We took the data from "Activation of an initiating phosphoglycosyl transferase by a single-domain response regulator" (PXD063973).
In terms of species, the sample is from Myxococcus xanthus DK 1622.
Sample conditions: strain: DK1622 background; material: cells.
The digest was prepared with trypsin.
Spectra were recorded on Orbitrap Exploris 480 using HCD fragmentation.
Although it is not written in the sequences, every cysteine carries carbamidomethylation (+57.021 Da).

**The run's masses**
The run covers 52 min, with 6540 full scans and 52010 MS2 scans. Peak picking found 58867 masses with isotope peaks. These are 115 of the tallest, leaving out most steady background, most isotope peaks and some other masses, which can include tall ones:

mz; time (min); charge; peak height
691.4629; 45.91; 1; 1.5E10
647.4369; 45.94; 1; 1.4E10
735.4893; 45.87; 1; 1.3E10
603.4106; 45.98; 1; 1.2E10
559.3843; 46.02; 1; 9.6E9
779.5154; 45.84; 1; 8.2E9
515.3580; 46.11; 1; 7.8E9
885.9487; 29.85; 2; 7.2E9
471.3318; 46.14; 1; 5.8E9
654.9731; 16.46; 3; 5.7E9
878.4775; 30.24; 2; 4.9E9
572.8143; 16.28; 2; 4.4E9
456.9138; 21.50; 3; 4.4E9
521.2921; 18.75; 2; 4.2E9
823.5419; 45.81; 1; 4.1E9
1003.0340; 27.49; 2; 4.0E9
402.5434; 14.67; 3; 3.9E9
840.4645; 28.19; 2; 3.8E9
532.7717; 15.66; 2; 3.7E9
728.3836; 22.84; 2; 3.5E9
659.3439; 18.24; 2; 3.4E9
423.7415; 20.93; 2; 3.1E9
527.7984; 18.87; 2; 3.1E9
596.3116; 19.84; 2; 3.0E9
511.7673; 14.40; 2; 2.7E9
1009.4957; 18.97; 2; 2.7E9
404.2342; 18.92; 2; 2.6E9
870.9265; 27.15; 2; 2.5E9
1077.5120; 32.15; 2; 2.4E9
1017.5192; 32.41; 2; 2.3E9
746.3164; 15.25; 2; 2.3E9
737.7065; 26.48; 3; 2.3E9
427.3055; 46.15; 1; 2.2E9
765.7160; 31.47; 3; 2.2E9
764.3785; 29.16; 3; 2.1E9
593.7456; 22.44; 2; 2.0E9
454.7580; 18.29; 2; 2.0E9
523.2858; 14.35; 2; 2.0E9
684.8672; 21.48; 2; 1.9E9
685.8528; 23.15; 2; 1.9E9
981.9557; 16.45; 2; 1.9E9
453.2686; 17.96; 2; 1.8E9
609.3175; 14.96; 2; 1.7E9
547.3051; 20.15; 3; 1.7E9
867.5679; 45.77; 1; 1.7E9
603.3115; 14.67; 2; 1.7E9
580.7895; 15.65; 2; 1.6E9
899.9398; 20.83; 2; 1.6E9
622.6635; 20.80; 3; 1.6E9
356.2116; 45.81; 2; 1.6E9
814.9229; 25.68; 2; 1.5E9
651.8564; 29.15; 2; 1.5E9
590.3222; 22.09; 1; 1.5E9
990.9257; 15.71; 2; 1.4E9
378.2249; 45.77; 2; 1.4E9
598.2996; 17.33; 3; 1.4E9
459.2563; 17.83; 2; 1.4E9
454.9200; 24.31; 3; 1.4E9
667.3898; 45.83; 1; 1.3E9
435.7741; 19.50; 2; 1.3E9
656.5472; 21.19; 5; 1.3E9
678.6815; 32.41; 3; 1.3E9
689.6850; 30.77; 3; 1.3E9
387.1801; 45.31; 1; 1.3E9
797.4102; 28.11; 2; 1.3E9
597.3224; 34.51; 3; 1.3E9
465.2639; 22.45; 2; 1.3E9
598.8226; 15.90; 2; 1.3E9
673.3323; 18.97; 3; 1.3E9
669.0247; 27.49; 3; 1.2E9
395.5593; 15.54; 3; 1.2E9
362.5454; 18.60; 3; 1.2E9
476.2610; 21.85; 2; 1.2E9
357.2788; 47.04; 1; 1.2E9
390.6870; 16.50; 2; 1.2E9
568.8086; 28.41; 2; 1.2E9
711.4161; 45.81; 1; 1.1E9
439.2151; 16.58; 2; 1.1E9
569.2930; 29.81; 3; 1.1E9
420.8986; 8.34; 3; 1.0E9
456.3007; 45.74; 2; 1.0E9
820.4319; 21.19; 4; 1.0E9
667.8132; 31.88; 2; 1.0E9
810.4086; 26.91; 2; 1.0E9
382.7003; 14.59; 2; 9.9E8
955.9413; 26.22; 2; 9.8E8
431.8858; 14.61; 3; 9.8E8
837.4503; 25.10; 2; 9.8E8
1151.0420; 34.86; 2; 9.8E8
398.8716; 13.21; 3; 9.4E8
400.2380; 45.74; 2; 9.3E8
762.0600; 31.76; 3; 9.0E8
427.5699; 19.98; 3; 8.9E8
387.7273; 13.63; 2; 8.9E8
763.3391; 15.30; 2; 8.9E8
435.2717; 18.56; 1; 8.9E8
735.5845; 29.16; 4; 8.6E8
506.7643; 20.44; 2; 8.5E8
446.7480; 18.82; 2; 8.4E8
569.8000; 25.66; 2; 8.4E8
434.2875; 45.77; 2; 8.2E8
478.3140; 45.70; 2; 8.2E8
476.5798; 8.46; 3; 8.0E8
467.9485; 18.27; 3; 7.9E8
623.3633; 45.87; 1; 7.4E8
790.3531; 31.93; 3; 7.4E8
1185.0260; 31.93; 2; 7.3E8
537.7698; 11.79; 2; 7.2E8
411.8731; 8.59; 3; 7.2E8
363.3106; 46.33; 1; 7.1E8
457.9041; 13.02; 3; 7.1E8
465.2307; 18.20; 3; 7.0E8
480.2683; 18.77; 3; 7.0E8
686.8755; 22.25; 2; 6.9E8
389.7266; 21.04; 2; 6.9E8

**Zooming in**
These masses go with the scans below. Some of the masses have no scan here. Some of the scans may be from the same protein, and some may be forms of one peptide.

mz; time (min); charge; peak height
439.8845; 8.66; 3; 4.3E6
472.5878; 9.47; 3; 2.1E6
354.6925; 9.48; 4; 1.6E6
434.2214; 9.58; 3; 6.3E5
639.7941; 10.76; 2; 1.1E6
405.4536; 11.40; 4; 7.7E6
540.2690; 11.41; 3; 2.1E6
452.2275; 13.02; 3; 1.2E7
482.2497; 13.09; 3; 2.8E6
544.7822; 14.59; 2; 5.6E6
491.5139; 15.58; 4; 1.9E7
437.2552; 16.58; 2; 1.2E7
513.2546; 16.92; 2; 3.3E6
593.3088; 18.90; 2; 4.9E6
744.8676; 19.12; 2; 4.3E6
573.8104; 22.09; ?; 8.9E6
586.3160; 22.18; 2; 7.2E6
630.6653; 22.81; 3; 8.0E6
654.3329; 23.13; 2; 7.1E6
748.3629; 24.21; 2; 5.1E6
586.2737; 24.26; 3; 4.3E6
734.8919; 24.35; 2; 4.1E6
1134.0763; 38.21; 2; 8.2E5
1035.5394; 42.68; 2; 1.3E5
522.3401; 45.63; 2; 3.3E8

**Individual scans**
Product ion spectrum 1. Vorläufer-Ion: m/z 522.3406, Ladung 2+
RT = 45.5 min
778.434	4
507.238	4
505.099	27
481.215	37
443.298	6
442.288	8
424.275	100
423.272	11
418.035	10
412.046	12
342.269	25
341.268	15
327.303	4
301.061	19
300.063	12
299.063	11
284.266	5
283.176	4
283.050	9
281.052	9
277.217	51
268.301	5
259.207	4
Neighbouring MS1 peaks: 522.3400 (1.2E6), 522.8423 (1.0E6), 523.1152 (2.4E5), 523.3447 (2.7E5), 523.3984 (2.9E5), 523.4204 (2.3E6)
Identified fragments: nothing assigned
Proposed peptide: not identified

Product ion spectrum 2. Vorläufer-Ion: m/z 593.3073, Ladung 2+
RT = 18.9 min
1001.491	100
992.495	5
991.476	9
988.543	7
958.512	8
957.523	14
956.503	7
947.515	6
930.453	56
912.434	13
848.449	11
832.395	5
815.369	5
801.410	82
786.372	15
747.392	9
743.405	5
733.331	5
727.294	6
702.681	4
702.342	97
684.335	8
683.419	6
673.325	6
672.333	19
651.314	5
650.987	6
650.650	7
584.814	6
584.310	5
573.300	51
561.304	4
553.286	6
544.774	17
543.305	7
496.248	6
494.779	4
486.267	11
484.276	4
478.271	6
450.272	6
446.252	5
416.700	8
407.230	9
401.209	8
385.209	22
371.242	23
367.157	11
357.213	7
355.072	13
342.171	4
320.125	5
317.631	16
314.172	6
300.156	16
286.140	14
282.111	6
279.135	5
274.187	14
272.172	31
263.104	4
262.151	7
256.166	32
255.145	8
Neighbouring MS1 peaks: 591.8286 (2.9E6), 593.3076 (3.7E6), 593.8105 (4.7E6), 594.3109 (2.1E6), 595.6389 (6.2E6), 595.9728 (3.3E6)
Identified fragments: 255.145 = y2-NH3; 256.166 = b3; 272.172 = y2; 300.156 = internal AEV; 314.172 = internal LAE; 357.213 = a4; 371.242 = y3; 385.209 = b4; 401.209 = y7 2+; 484.276 = b5; 486.267 = y4; 573.300 = y5; 684.335 = y6-H2O; 702.342 = y6; 801.410 = y7; 912.434 = y8-H2O; 930.453 = y8; 1001.491 = y9
Proposed peptide: ALAEVESDVPR
Est. probability: 99%
Next best: none found

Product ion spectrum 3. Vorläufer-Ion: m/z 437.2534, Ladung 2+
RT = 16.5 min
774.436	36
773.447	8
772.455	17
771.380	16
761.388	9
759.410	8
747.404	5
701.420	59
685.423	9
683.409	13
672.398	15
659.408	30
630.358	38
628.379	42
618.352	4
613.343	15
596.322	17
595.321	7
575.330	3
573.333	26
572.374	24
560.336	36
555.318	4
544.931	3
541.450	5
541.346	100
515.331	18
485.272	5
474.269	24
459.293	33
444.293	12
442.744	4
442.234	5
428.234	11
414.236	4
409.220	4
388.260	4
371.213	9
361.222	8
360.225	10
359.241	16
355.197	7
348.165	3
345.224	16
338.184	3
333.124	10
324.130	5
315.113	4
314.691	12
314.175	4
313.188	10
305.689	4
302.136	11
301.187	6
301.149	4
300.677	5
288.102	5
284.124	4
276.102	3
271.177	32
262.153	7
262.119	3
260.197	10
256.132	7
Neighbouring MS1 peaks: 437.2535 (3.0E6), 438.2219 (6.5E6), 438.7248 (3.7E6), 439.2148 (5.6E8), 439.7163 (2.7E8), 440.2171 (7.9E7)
Identified fragments: 260.197 = y2; 284.124 = b3-H2O; 302.136 = b3; 388.260 = y3; 459.293 = y4; 572.374 = y5; 683.409 = y6-H2O; 701.420 = y6; 772.455 = y7
Proposed peptide: TAELAQLK
Est. probability: 90%
Next best: none found

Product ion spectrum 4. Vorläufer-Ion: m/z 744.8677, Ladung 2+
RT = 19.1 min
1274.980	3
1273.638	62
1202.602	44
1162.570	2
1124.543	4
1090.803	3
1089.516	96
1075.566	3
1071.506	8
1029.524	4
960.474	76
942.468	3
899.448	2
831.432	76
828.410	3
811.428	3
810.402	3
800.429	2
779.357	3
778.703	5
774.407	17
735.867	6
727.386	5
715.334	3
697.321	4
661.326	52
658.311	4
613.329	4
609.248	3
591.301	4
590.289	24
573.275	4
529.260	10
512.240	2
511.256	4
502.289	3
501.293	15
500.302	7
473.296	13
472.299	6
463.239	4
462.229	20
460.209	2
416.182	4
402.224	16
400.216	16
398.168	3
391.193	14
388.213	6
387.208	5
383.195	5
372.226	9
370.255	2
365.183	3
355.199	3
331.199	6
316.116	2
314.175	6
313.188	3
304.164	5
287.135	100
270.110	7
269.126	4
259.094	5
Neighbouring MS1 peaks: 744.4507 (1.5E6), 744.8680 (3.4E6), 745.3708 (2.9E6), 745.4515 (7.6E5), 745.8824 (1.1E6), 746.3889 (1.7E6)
Identified fragments: 259.094 = internal EE; 269.126 = b3-H2O; 270.110 = b3-NH3; 287.135 = b3; 304.164 = y2; 313.188 = internal QAL; 316.116 = internal EEG; 372.226 = a4; 383.195 = b4-NH3; 391.193 = y3; 400.216 = b4; 462.229 = y4; 511.256 = b5-H2O; 512.240 = b5-NH3; 529.260 = b5; 590.289 = y5; 658.311 = b6; 661.326 = y6; 697.321 = b7-H2O; 735.867 = parent-H2O 2+; 774.407 = y7; 810.402 = b8-H2O; 828.410 = b8; 831.432 = y8; 899.448 = b9; 942.468 = y9-H2O; 960.474 = y9; 1071.506 = y10-H2O; 1089.516 = y10; 1202.602 = y11; 1273.638 = y12
Proposed peptide: SQALEEGLAQASER
Est. probability: 99%
Next best: none found

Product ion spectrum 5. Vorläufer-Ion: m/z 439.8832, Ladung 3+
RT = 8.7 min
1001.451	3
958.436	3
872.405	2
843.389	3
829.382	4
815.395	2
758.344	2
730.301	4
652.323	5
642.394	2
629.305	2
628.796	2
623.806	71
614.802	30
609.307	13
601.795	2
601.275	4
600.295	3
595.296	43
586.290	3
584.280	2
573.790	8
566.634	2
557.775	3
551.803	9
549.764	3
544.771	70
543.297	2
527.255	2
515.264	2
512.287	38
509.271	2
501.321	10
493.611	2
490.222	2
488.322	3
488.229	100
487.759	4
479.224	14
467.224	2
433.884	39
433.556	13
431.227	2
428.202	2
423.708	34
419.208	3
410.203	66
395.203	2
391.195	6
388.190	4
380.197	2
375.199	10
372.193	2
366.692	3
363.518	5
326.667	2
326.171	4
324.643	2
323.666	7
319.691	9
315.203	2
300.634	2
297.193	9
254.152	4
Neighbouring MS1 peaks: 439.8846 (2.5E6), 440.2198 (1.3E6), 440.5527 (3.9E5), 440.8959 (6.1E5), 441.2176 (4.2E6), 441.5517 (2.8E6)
Identified fragments: 323.666 = y5 2+; 363.518 = y9 3+; 375.199 = y3; 388.190 = y6 2+; 423.708 = y7 2+; 433.884 = parent-H2O 3+; 479.224 = y8-H2O 2+; 488.229 = y8 2+; 490.222 = y4; 544.771 = y9 2+; 586.290 = y10-H2O 2+; 595.296 = y10 2+; 614.802 = y11-H2O 2+; 623.806 = y11 2+; 629.305 = y5-NH3; 758.344 = y6-NH3; 829.382 = y7-NH3; 958.436 = y8-NH3
Proposed peptide: AGTLEAERDEAR
Est. probability: 99%
Next best: none found

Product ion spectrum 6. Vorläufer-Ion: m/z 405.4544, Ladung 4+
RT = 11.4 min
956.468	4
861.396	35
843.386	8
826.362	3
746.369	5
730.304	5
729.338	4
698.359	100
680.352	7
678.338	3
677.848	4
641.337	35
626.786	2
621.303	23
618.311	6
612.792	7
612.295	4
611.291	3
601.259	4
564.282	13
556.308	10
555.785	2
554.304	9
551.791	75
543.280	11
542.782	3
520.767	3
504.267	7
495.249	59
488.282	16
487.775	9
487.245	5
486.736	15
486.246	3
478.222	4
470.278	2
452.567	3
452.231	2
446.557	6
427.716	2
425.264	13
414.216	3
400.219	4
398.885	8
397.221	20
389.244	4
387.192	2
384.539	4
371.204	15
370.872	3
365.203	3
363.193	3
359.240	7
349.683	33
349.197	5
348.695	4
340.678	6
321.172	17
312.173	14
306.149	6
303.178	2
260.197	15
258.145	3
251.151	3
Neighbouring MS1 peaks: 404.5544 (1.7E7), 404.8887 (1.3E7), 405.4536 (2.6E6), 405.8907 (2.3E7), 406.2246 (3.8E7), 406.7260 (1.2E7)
Identified fragments: 303.178 = y2; 452.231 = y11 3+; 452.567 = y11 3+ M+1; 520.767 = y8 2+; 564.282 = y9 2+; 612.295 = y10-H2O 2+; 612.792 = y10-NH3 2+; 621.303 = y10 2+; 677.848 = y11 2+
Proposed peptide: TYLNSSDREHLQR
Est. probability: 90%
Next best: none found

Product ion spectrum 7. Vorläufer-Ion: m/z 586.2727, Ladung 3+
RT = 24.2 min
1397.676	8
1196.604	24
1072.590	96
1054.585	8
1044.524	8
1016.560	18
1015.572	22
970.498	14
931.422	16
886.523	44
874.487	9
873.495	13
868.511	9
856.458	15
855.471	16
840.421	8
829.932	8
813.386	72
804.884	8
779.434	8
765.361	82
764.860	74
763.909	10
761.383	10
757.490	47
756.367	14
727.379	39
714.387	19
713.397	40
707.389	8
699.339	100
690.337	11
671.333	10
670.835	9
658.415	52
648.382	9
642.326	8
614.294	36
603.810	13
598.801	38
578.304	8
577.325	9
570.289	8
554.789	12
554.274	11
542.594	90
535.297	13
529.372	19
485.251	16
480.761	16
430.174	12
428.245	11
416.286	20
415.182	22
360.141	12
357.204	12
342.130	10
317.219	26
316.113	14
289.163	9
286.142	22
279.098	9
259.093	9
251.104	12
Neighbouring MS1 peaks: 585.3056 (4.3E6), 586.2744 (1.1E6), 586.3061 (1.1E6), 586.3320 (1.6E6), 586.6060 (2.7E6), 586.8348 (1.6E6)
Identified fragments: 342.130 = b3-H2O; 360.141 = b3; 428.245 = y6 2+; 430.174 = internal PMGGS; 485.251 = y3; 542.594 = y14 3+; 598.801 = y9 2+; 614.294 = y4; 642.326 = y10 2+; 670.835 = y11 2+; 671.333 = y11 2+ M+1; 690.337 = y12-H2O 2+; 699.339 = y12 2+; 727.379 = y5; 764.860 = y13 2+; 765.361 = y13 2+ M+1; 813.386 = y14 2+; 855.471 = y6; 970.498 = y7; 1196.604 = y9; 1397.676 = y12
Proposed peptide: MPMGGSPEDKLEYFR
Est. probability: 99%
Next best: none found
Probably mixed in: VGEEVEIVGIK, 2+, precursor 586.33. Ions: 286.142 = b3; 317.219 = y3; 415.182 = b4; 416.286 = y4; 529.372 = y5; 658.415 = y6; 886.523 = y8; 1015.572 = y9; 1072.590 = y10

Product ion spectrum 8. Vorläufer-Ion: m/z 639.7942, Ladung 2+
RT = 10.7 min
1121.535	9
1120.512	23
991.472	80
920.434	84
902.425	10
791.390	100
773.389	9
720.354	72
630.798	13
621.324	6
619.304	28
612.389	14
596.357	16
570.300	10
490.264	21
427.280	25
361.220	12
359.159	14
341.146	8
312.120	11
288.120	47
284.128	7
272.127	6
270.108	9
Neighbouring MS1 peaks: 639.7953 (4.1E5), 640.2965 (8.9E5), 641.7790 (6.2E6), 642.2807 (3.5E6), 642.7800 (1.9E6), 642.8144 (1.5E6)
Identified fragments: 270.108 = b3-H2O; 272.127 = internal AEA; 288.120 = b3; 341.146 = b4-H2O; 359.159 = b4; 361.220 = y3; 490.264 = y4; 619.304 = y5; 720.354 = y6; 791.390 = y7; 902.425 = y8-H2O; 920.434 = y8; 991.472 = y9; 1120.512 = y10
Proposed peptide: SAEAEATEESVR
Est. probability: 99%
Next best: none found

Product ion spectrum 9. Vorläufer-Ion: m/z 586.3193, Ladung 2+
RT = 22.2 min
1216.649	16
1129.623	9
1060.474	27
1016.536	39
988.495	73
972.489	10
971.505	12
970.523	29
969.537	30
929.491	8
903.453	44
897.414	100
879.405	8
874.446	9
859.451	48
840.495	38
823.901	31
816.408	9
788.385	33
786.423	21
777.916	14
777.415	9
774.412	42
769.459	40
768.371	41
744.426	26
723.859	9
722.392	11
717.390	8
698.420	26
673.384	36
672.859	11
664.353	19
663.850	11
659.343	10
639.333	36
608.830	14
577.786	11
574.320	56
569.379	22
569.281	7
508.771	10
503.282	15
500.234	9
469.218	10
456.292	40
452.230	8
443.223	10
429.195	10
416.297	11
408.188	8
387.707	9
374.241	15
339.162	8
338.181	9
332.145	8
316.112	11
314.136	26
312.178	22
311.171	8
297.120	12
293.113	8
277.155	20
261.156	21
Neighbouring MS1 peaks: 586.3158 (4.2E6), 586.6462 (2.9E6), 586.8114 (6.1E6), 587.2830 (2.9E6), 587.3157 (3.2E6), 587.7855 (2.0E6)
Identified fragments: 314.136 = b3-H2O; 332.145 = b3; 456.292 = y4; 569.379 = y5; 698.420 = y6; 769.459 = y7; 840.495 = y8; 969.537 = y9
Proposed peptide: TTEAAELPALR
Est. probability: 99%
Next best: none found
Probably mixed in: LYEEGLMYR, 2+, precursor 587.29. Ions: 277.155 = b2; 338.181 = y2; 639.333 = y5; 768.371 = y6; 897.414 = y7; 1060.474 = y8

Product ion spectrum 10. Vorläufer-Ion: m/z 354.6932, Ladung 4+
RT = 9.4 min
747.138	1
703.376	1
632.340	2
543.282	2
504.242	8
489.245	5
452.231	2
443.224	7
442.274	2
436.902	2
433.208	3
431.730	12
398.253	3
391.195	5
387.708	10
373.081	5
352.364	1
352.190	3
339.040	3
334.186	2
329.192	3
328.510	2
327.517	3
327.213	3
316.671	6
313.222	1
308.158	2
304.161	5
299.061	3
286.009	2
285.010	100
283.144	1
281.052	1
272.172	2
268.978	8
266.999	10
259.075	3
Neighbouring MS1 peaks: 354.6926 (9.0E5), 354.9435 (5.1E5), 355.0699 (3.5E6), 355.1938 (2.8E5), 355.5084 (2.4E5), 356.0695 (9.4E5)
Identified fragments: 304.161 = y2; 308.158 = y5-NH3 2+; 313.222 = b3; 316.671 = y5 2+; 352.190 = y6 2+; 387.708 = y7 2+; 433.208 = y3; 442.274 = b4; 443.224 = y8-H2O 2+; 452.231 = y8 2+; 504.242 = y4; 632.340 = y5; 703.376 = y6
Proposed peptide: AKLEAEAAKAEER
Est. probability: 99%
Next best: none found

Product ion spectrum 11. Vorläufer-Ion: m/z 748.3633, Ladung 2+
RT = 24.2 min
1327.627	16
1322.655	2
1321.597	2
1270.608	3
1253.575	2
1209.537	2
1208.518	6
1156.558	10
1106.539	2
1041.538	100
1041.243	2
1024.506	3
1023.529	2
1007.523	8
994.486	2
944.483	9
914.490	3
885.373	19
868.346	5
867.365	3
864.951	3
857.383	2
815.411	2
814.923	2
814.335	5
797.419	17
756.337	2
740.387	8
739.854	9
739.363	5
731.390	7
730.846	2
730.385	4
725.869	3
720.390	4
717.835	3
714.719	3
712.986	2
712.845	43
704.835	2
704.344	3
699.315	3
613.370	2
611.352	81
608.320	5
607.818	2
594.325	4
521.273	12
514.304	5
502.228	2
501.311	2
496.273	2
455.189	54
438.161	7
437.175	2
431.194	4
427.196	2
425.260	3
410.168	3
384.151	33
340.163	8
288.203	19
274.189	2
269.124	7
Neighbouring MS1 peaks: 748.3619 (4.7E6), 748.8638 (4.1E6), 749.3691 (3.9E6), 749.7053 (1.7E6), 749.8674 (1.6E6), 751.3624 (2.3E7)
Identified fragments: 269.124 = internal PGN; 288.203 = y2; 340.163 = b4; 384.151 = internal PGND; 427.196 = a5; 431.194 = internal PFGE; 437.175 = b5-H2O; 438.161 = b5-NH3; 455.189 = b5; 514.304 = y4; 521.273 = y9 2+; 594.325 = y5-NH3; 611.352 = y5; 699.315 = b7; 712.845 = y13 2+; 739.363 = parent-H2O 2+; 739.854 = parent-NH3 2+; 740.387 = y6; 756.337 = b8; 797.419 = y7; 857.383 = a9; 867.365 = b9-H2O; 868.346 = b9-NH3; 885.373 = b9; 944.483 = y8; 1023.529 = y9-H2O; 1024.506 = y9-NH3; 1041.538 = y9; 1156.558 = y10; 1208.518 = b12; 1253.575 = y11-NH3; 1270.608 = y11; 1321.597 = b13; 1327.627 = y12
Proposed peptide: APGNDPFGEPPEIR
Est. probability: 99%
Next best: none found

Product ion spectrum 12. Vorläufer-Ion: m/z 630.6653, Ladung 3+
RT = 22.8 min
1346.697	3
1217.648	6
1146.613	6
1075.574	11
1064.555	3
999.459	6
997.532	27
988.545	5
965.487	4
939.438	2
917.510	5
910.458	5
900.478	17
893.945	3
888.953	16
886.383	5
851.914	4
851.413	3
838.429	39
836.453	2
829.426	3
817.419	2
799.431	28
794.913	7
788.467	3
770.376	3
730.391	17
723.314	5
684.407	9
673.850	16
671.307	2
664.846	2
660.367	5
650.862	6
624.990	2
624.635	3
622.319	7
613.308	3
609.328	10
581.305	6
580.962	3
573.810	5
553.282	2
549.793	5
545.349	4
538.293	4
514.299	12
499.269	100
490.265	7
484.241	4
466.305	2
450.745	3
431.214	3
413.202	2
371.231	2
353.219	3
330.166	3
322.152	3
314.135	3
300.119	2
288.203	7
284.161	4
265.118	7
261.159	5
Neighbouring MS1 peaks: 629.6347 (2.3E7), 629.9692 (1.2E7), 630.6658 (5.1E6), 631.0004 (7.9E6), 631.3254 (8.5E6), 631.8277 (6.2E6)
Identified fragments: 284.161 = b3-H2O; 288.203 = y2; 330.166 = internal SEL; 371.231 = internal SLGL; 413.202 = b4-H2O; 431.214 = b4; 450.745 = y8-NH3 2+; 538.293 = y10 2+; 573.810 = y11 2+; 609.328 = y12 2+; 624.990 = parent-NH3 3+; 660.367 = y6; 664.846 = y13-H2O 2+; 673.850 = y13 2+; 730.391 = y14 2+; 788.467 = y7; 794.913 = y15 2+; 829.426 = y16-H2O 2+; 838.429 = y16 2+; 888.953 = y17 2+; 900.478 = y8-NH3; 917.510 = y8; 988.545 = y9; 1075.574 = y10; 1146.613 = y11; 1217.648 = y12; 1346.697 = y13
Proposed peptide: LTSELEAASAEKDSLGLR
Est. probability: 99%
Next best: none found

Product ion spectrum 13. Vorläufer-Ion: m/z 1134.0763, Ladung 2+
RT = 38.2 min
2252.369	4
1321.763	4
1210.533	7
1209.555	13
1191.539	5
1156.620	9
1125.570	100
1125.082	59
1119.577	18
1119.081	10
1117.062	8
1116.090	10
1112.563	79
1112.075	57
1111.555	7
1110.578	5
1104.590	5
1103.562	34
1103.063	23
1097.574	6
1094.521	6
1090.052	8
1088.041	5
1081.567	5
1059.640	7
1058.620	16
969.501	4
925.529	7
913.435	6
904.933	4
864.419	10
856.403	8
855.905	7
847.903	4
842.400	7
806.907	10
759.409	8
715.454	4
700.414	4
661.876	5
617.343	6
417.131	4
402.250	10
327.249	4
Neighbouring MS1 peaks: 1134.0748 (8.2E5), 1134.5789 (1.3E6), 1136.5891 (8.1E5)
Identified fragments: nothing assigned
Proposed peptide: no reliable match

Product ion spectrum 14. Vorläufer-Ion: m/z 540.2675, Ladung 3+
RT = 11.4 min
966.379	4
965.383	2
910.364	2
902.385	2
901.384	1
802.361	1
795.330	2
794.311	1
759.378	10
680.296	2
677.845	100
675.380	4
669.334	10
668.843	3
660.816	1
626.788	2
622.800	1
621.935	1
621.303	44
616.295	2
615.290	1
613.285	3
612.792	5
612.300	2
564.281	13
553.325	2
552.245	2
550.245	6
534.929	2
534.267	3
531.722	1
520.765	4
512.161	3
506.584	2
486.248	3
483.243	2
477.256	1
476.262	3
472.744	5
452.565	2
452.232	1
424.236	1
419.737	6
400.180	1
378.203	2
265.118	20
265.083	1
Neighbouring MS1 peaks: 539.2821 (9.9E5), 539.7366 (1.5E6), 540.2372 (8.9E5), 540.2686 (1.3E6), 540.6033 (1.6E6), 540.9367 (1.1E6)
Same neutral mass as scan 6, in a different charge state and at about the same time. Shared peaks include scan 6's y8 2+, y9 2+, y10 2+, y11 2+ and y11 3+.
Identified fragments: 265.118 = b2; 378.203 = b3; 419.737 = y6 2+; 452.232 = y11 3+; 452.565 = y11 3+ M+1; 506.584 = y12 3+; 520.765 = y8 2+; 534.267 = parent-H2O 3+; 553.325 = y4; 564.281 = y9 2+; 612.300 = y10-H2O 2+; 612.792 = y10-NH3 2+; 621.303 = y10 2+; 668.843 = y11-H2O 2+; 669.334 = y11-NH3 2+; 677.845 = y11 2+; 759.378 = y12 2+
Proposed peptide: TYLNSSDREHLQR
Est. probability: 99%
Next best: none found

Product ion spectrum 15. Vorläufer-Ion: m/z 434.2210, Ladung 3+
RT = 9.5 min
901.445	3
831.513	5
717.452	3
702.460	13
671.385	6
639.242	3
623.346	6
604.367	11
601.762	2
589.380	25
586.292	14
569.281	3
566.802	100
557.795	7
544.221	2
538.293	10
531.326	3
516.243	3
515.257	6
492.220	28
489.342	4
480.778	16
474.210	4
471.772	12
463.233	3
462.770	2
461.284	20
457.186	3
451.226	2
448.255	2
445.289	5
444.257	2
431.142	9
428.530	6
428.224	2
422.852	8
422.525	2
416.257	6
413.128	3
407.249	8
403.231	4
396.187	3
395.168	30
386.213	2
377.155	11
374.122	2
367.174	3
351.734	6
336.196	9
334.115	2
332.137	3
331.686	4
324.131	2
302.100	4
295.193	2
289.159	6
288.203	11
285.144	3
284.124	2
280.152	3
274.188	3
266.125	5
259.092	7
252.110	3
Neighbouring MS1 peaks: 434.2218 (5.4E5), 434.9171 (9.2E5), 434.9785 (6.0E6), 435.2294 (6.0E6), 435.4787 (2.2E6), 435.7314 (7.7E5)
Identified fragments: 336.196 = y6 2+; 445.289 = y4; 451.226 = y8 2+; 671.385 = y6; 901.445 = y8
Proposed peptide: ANTLDDPEAARK
Est. probability: 90%
Next best: none found
Probably mixed in: RQTEAIDTLKK, 3+, precursor 434.92. Ions: 386.213 = b3; 489.342 = y4; 515.257 = b4; 586.292 = b5; 604.367 = y5; 717.452 = y6

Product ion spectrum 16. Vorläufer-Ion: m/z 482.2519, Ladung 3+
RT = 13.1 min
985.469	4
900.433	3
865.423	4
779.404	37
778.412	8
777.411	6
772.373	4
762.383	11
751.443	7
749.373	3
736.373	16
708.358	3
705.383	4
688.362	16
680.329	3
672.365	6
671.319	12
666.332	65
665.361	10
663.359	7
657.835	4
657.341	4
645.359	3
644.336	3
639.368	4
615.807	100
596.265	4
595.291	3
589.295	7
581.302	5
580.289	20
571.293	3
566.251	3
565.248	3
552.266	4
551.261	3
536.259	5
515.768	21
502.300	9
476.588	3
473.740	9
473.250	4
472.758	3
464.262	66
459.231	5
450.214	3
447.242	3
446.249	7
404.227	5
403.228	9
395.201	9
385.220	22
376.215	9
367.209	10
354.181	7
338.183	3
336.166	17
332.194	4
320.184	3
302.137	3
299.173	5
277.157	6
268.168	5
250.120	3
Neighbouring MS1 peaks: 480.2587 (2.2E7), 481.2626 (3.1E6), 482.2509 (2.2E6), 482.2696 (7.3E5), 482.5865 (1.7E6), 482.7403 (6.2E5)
Identified fragments: 268.168 = b3-H2O; 302.137 = internal TAE; 395.201 = y6 2+; 459.231 = y7 2+; 515.768 = y8 2+; 580.289 = y9 2+; 615.807 = y10 2+; 666.332 = y11 2+
Proposed peptide: LTAELQEEREAR
Est. probability: 99%
Next best: none found

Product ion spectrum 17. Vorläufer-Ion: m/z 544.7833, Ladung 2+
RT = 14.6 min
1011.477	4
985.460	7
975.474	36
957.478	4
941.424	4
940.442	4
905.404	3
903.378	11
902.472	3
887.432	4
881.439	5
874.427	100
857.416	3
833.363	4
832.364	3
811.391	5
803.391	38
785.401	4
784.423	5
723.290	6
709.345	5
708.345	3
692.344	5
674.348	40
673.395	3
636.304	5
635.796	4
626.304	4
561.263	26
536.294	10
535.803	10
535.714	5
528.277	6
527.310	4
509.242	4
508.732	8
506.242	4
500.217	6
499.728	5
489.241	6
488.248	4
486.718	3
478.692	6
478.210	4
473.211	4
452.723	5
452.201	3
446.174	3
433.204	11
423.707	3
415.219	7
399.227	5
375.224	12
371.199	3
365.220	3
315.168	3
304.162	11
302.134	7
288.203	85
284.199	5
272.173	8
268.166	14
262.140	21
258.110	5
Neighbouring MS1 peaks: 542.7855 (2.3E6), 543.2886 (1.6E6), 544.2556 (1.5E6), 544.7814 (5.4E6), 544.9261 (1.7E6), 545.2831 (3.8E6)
Identified fragments: 258.110 = internal QE; 268.166 = b3-H2O; 302.134 = internal TAE; 304.162 = y2; 415.219 = b4; 433.204 = y3; 561.263 = y4; 674.348 = y5; 785.401 = b7; 803.391 = y6; 874.427 = y7; 975.474 = y8
Proposed peptide: LTAELQEER
Est. probability: 99%
Next best: none found

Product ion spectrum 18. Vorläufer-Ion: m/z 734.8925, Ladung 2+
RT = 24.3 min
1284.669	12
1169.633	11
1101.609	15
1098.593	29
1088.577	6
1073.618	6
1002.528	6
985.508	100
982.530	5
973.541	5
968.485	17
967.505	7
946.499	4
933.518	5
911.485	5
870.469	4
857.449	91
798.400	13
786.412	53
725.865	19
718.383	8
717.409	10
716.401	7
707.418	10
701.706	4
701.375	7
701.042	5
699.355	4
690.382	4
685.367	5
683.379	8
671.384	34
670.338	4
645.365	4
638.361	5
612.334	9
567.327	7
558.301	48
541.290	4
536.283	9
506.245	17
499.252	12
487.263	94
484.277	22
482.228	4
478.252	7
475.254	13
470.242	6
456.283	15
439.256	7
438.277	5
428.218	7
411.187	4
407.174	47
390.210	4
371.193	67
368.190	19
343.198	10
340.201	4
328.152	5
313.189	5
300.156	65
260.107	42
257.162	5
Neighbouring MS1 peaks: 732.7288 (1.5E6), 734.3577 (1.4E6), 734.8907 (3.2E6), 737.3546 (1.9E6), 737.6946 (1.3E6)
Identified fragments: 300.156 = b3; 313.189 = internal ALQ; 343.198 = a4; 371.193 = b4; 390.210 = y3; 456.283 = a5; 484.277 = b5; 487.263 = y4; 541.290 = y10-NH3 2+; 558.301 = y5; 612.334 = b6; 671.384 = y6; 683.379 = b7; 786.412 = y7; 798.400 = b8; 857.449 = y8; 911.485 = b9; 967.505 = y9-H2O; 968.485 = y9-NH3; 982.530 = b10; 985.508 = y9; 1098.593 = y10; 1169.633 = y11
Proposed peptide: ALDALQADLAPSQR
Est. probability: 99%
Next best: none found

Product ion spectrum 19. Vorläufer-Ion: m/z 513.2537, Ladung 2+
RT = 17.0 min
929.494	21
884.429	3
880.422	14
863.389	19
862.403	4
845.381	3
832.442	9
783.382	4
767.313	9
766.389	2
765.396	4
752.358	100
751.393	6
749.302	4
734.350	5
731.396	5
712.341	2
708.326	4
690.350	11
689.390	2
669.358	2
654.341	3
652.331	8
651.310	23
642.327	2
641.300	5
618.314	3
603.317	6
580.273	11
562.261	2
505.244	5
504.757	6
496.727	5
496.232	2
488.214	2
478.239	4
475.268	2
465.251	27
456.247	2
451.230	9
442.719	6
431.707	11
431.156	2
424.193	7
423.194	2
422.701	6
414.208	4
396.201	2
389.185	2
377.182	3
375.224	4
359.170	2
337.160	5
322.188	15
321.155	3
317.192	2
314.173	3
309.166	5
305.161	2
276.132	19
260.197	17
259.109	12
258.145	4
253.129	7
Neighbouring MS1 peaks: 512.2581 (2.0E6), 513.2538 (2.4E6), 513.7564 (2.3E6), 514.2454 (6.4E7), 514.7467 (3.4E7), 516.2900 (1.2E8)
Identified fragments: 314.173 = b3; 496.232 = b5-H2O; 651.310 = b6; 712.341 = y6; 783.382 = y7
Proposed peptide: LEAEAHAER
Est. probability: 50%
Next best: none found
Probably mixed in: FQTAEEFR, 2+, precursor 514.24. Ions: 276.132 = b2; 322.188 = y2; 377.182 = b3; 451.230 = y3; 580.273 = y4; 752.358 = y6; 880.422 = y7

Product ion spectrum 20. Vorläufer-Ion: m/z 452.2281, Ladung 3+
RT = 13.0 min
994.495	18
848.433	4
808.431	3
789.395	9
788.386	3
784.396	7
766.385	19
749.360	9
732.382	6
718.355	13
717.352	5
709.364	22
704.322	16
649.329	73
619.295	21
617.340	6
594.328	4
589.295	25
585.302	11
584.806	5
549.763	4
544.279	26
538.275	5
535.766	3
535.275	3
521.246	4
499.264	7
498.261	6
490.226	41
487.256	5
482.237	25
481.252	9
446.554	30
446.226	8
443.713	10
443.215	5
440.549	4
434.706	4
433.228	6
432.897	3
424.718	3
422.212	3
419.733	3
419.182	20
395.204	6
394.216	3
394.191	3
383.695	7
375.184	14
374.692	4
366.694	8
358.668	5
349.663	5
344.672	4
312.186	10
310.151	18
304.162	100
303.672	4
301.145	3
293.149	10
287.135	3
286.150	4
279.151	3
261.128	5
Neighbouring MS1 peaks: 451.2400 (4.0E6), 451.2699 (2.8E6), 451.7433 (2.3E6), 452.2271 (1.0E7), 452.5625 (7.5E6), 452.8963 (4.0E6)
Identified fragments: nothing assigned
Proposed peptide: none found

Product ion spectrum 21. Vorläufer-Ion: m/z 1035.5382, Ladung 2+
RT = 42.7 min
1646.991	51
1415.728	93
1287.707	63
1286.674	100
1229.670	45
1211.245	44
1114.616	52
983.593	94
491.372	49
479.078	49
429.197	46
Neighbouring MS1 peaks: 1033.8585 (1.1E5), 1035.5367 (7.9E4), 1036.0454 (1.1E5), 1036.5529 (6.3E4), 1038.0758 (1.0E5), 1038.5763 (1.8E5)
Identified fragments: 429.197 = b4; 983.593 = y9; 1114.616 = y10; 1229.670 = y11; 1286.674 = y12; 1415.728 = y13
Proposed peptide: EALDLLEGDMPSAVLLDLR
Est. probability: 90%
Next best: none found

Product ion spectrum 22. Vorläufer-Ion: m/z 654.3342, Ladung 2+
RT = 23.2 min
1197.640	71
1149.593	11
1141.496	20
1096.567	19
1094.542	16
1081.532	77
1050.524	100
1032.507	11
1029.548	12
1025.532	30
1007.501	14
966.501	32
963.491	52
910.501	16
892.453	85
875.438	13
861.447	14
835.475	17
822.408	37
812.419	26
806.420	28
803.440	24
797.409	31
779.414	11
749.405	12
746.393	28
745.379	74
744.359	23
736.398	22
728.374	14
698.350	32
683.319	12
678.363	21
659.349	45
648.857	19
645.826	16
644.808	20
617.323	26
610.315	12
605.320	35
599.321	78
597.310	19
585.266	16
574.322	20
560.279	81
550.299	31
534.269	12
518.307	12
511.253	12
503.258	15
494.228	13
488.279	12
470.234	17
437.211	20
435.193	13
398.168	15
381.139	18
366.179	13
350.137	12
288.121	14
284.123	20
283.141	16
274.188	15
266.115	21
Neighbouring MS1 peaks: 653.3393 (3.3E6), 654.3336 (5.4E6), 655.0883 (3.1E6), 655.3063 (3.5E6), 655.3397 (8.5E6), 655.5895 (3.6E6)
Identified fragments: 488.279 = y4; 599.321 = y5-H2O; 617.323 = y5; 645.826 = parent-NH3 2+; 745.379 = y6; 875.438 = y7-NH3; 892.453 = y7; 963.491 = y8; 1032.507 = y9-H2O; 1050.524 = y9; 1149.593 = y10
Proposed peptide: ASVSAFQEELAR
Est. probability: 99%
Next best: none found
Probably mixed in: VHEAIQQVETADVPAGHVAYEVVR, 4+, precursor 655.09. Ions: 274.188 = y2; 366.179 = b3; 437.211 = b4; 550.299 = b5; 678.363 = b6; 736.398 = y6; 806.420 = b7; 1029.548 = y9; 1197.640 = y11

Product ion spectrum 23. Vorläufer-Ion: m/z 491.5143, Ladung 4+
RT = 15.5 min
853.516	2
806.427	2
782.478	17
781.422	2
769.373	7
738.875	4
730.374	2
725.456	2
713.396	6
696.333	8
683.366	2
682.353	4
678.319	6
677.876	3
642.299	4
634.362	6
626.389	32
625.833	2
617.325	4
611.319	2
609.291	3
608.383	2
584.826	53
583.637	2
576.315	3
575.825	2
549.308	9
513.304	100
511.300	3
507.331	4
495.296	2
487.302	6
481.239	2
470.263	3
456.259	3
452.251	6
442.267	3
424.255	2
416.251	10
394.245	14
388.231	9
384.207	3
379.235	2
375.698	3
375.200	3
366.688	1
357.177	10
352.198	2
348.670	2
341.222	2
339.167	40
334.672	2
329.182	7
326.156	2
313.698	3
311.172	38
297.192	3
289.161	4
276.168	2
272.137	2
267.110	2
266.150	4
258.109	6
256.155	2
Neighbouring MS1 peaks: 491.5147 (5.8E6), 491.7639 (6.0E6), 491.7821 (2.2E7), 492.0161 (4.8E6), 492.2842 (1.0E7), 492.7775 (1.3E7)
Identified fragments: 272.137 = y2-NH3; 289.161 = y2; 348.670 = b6 2+; 352.198 = b3; 388.231 = y3; 452.251 = y12 3+; 456.259 = internal AIRD; 481.239 = b4; 487.302 = y4; 549.308 = y9 2+; 575.825 = y10-H2O 2+; 576.315 = y10-NH3 2+; 583.637 = y15 3+; 584.826 = y10 2+; 609.291 = b5; 617.325 = y16 3+; 625.833 = b11 2+; 634.362 = y11 2+; 677.876 = y12 2+; 678.319 = b6-H2O; 696.333 = b6; 713.396 = y6; 730.374 = b13-NH3 2+; 738.875 = b13 2+; 806.427 = y14 2+
Proposed peptide: LTHEQSVAIRDPEVVNR
Est. probability: 99%
Next best: none found
Probably mixed in: EAGVLPPAKT, 2+, precursor 491.78. Ions: 258.109 = b3; 357.177 = b4; 416.251 = y4; 470.263 = b5; 513.304 = y5; 626.389 = y6; 725.456 = y7; 782.478 = y8; 853.516 = y9

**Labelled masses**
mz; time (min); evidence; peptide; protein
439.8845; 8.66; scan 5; AGTLEAERDEAR; Uncharacterized protein (Q1DD71)
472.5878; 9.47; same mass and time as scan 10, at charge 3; AKLEAEAAKAEER; Uncharacterized protein (Q1DD71)
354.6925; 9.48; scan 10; AKLEAEAAKAEER; Uncharacterized protein (Q1DD71)
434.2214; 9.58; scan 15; ANTLDDPEAARK; Conserved domain protein (Q1D0I4)
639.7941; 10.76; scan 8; SAEAEATEESVR; Conserved domain protein (Q1D0I4)
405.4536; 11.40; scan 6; TYLNSSDREHLQR; Conserved domain protein (Q1D0I4)
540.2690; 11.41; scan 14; TYLNSSDREHLQR; Conserved domain protein (Q1D0I4)
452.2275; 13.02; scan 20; not assigned; -
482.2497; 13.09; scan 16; LTAELQEEREAR; Uncharacterized protein (Q1DD71)
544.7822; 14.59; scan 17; LTAELQEER; Uncharacterized protein (Q1DD71)
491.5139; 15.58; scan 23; LTHEQSVAIRDPEVVNR; Conserved domain protein (Q1D0I4)
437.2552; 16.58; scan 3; TAELAQLK; Uncharacterized protein (Q1DD71)
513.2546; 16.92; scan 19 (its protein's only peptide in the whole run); LEAEAHAER (uncertain); Response regulator receiver domain/DnaJ domain protein (Q1DCD7), if the peptide is right (rests on one peptide)
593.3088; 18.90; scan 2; ALAEVESDVPR; Uncharacterized protein (Q1DD71)
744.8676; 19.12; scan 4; SQALEEGLAQASER; Uncharacterized protein (Q1DD71)
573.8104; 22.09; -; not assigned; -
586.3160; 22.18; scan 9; TTEAAELPALR; Uncharacterized protein (Q1DD71)
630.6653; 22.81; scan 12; LTSELEAASAEKDSLGLR; Uncharacterized protein (Q1DD71)
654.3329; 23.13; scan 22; ASVSAFQEELAR; Uncharacterized protein (Q1DD71)
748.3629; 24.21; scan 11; APGNDPFGEPPEIR; Uncharacterized protein (Q1DD71)
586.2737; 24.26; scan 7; MPMGGSPEDKLEYFR; Uncharacterized protein (Q1DD71)
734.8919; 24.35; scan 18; ALDALQADLAPSQR; Conserved domain protein (Q1D0I4)
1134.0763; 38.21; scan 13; not assigned; -
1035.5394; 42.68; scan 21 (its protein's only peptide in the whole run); EALDLLEGDMPSAVLLDLR; Response regulator (Q1DCI8) (rests on one peptide)
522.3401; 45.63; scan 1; likely a PEG-type polymer or detergent, in a series 44.026 Da apart in neutral mass; -

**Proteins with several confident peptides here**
- Scans 2, 3, 4, 5, 7, 9, 10, 11, 12, 16, 17 and 22: 12 peptides of Uncharacterized protein (MXAN_1142, Q1DD71). These scans cover residues 97-125, 168-179, 208-230, 282-299, 335-346, 388-398 and 405-439 of its 751 residues.
- Scans 6, 8, 14, 15, 18 and 23: 5 peptides of Conserved domain protein (MXAN_5701, Q1D0I4). These scans cover residues 63-88, 141-153, 211-227 and 233-244 of its 267 residues.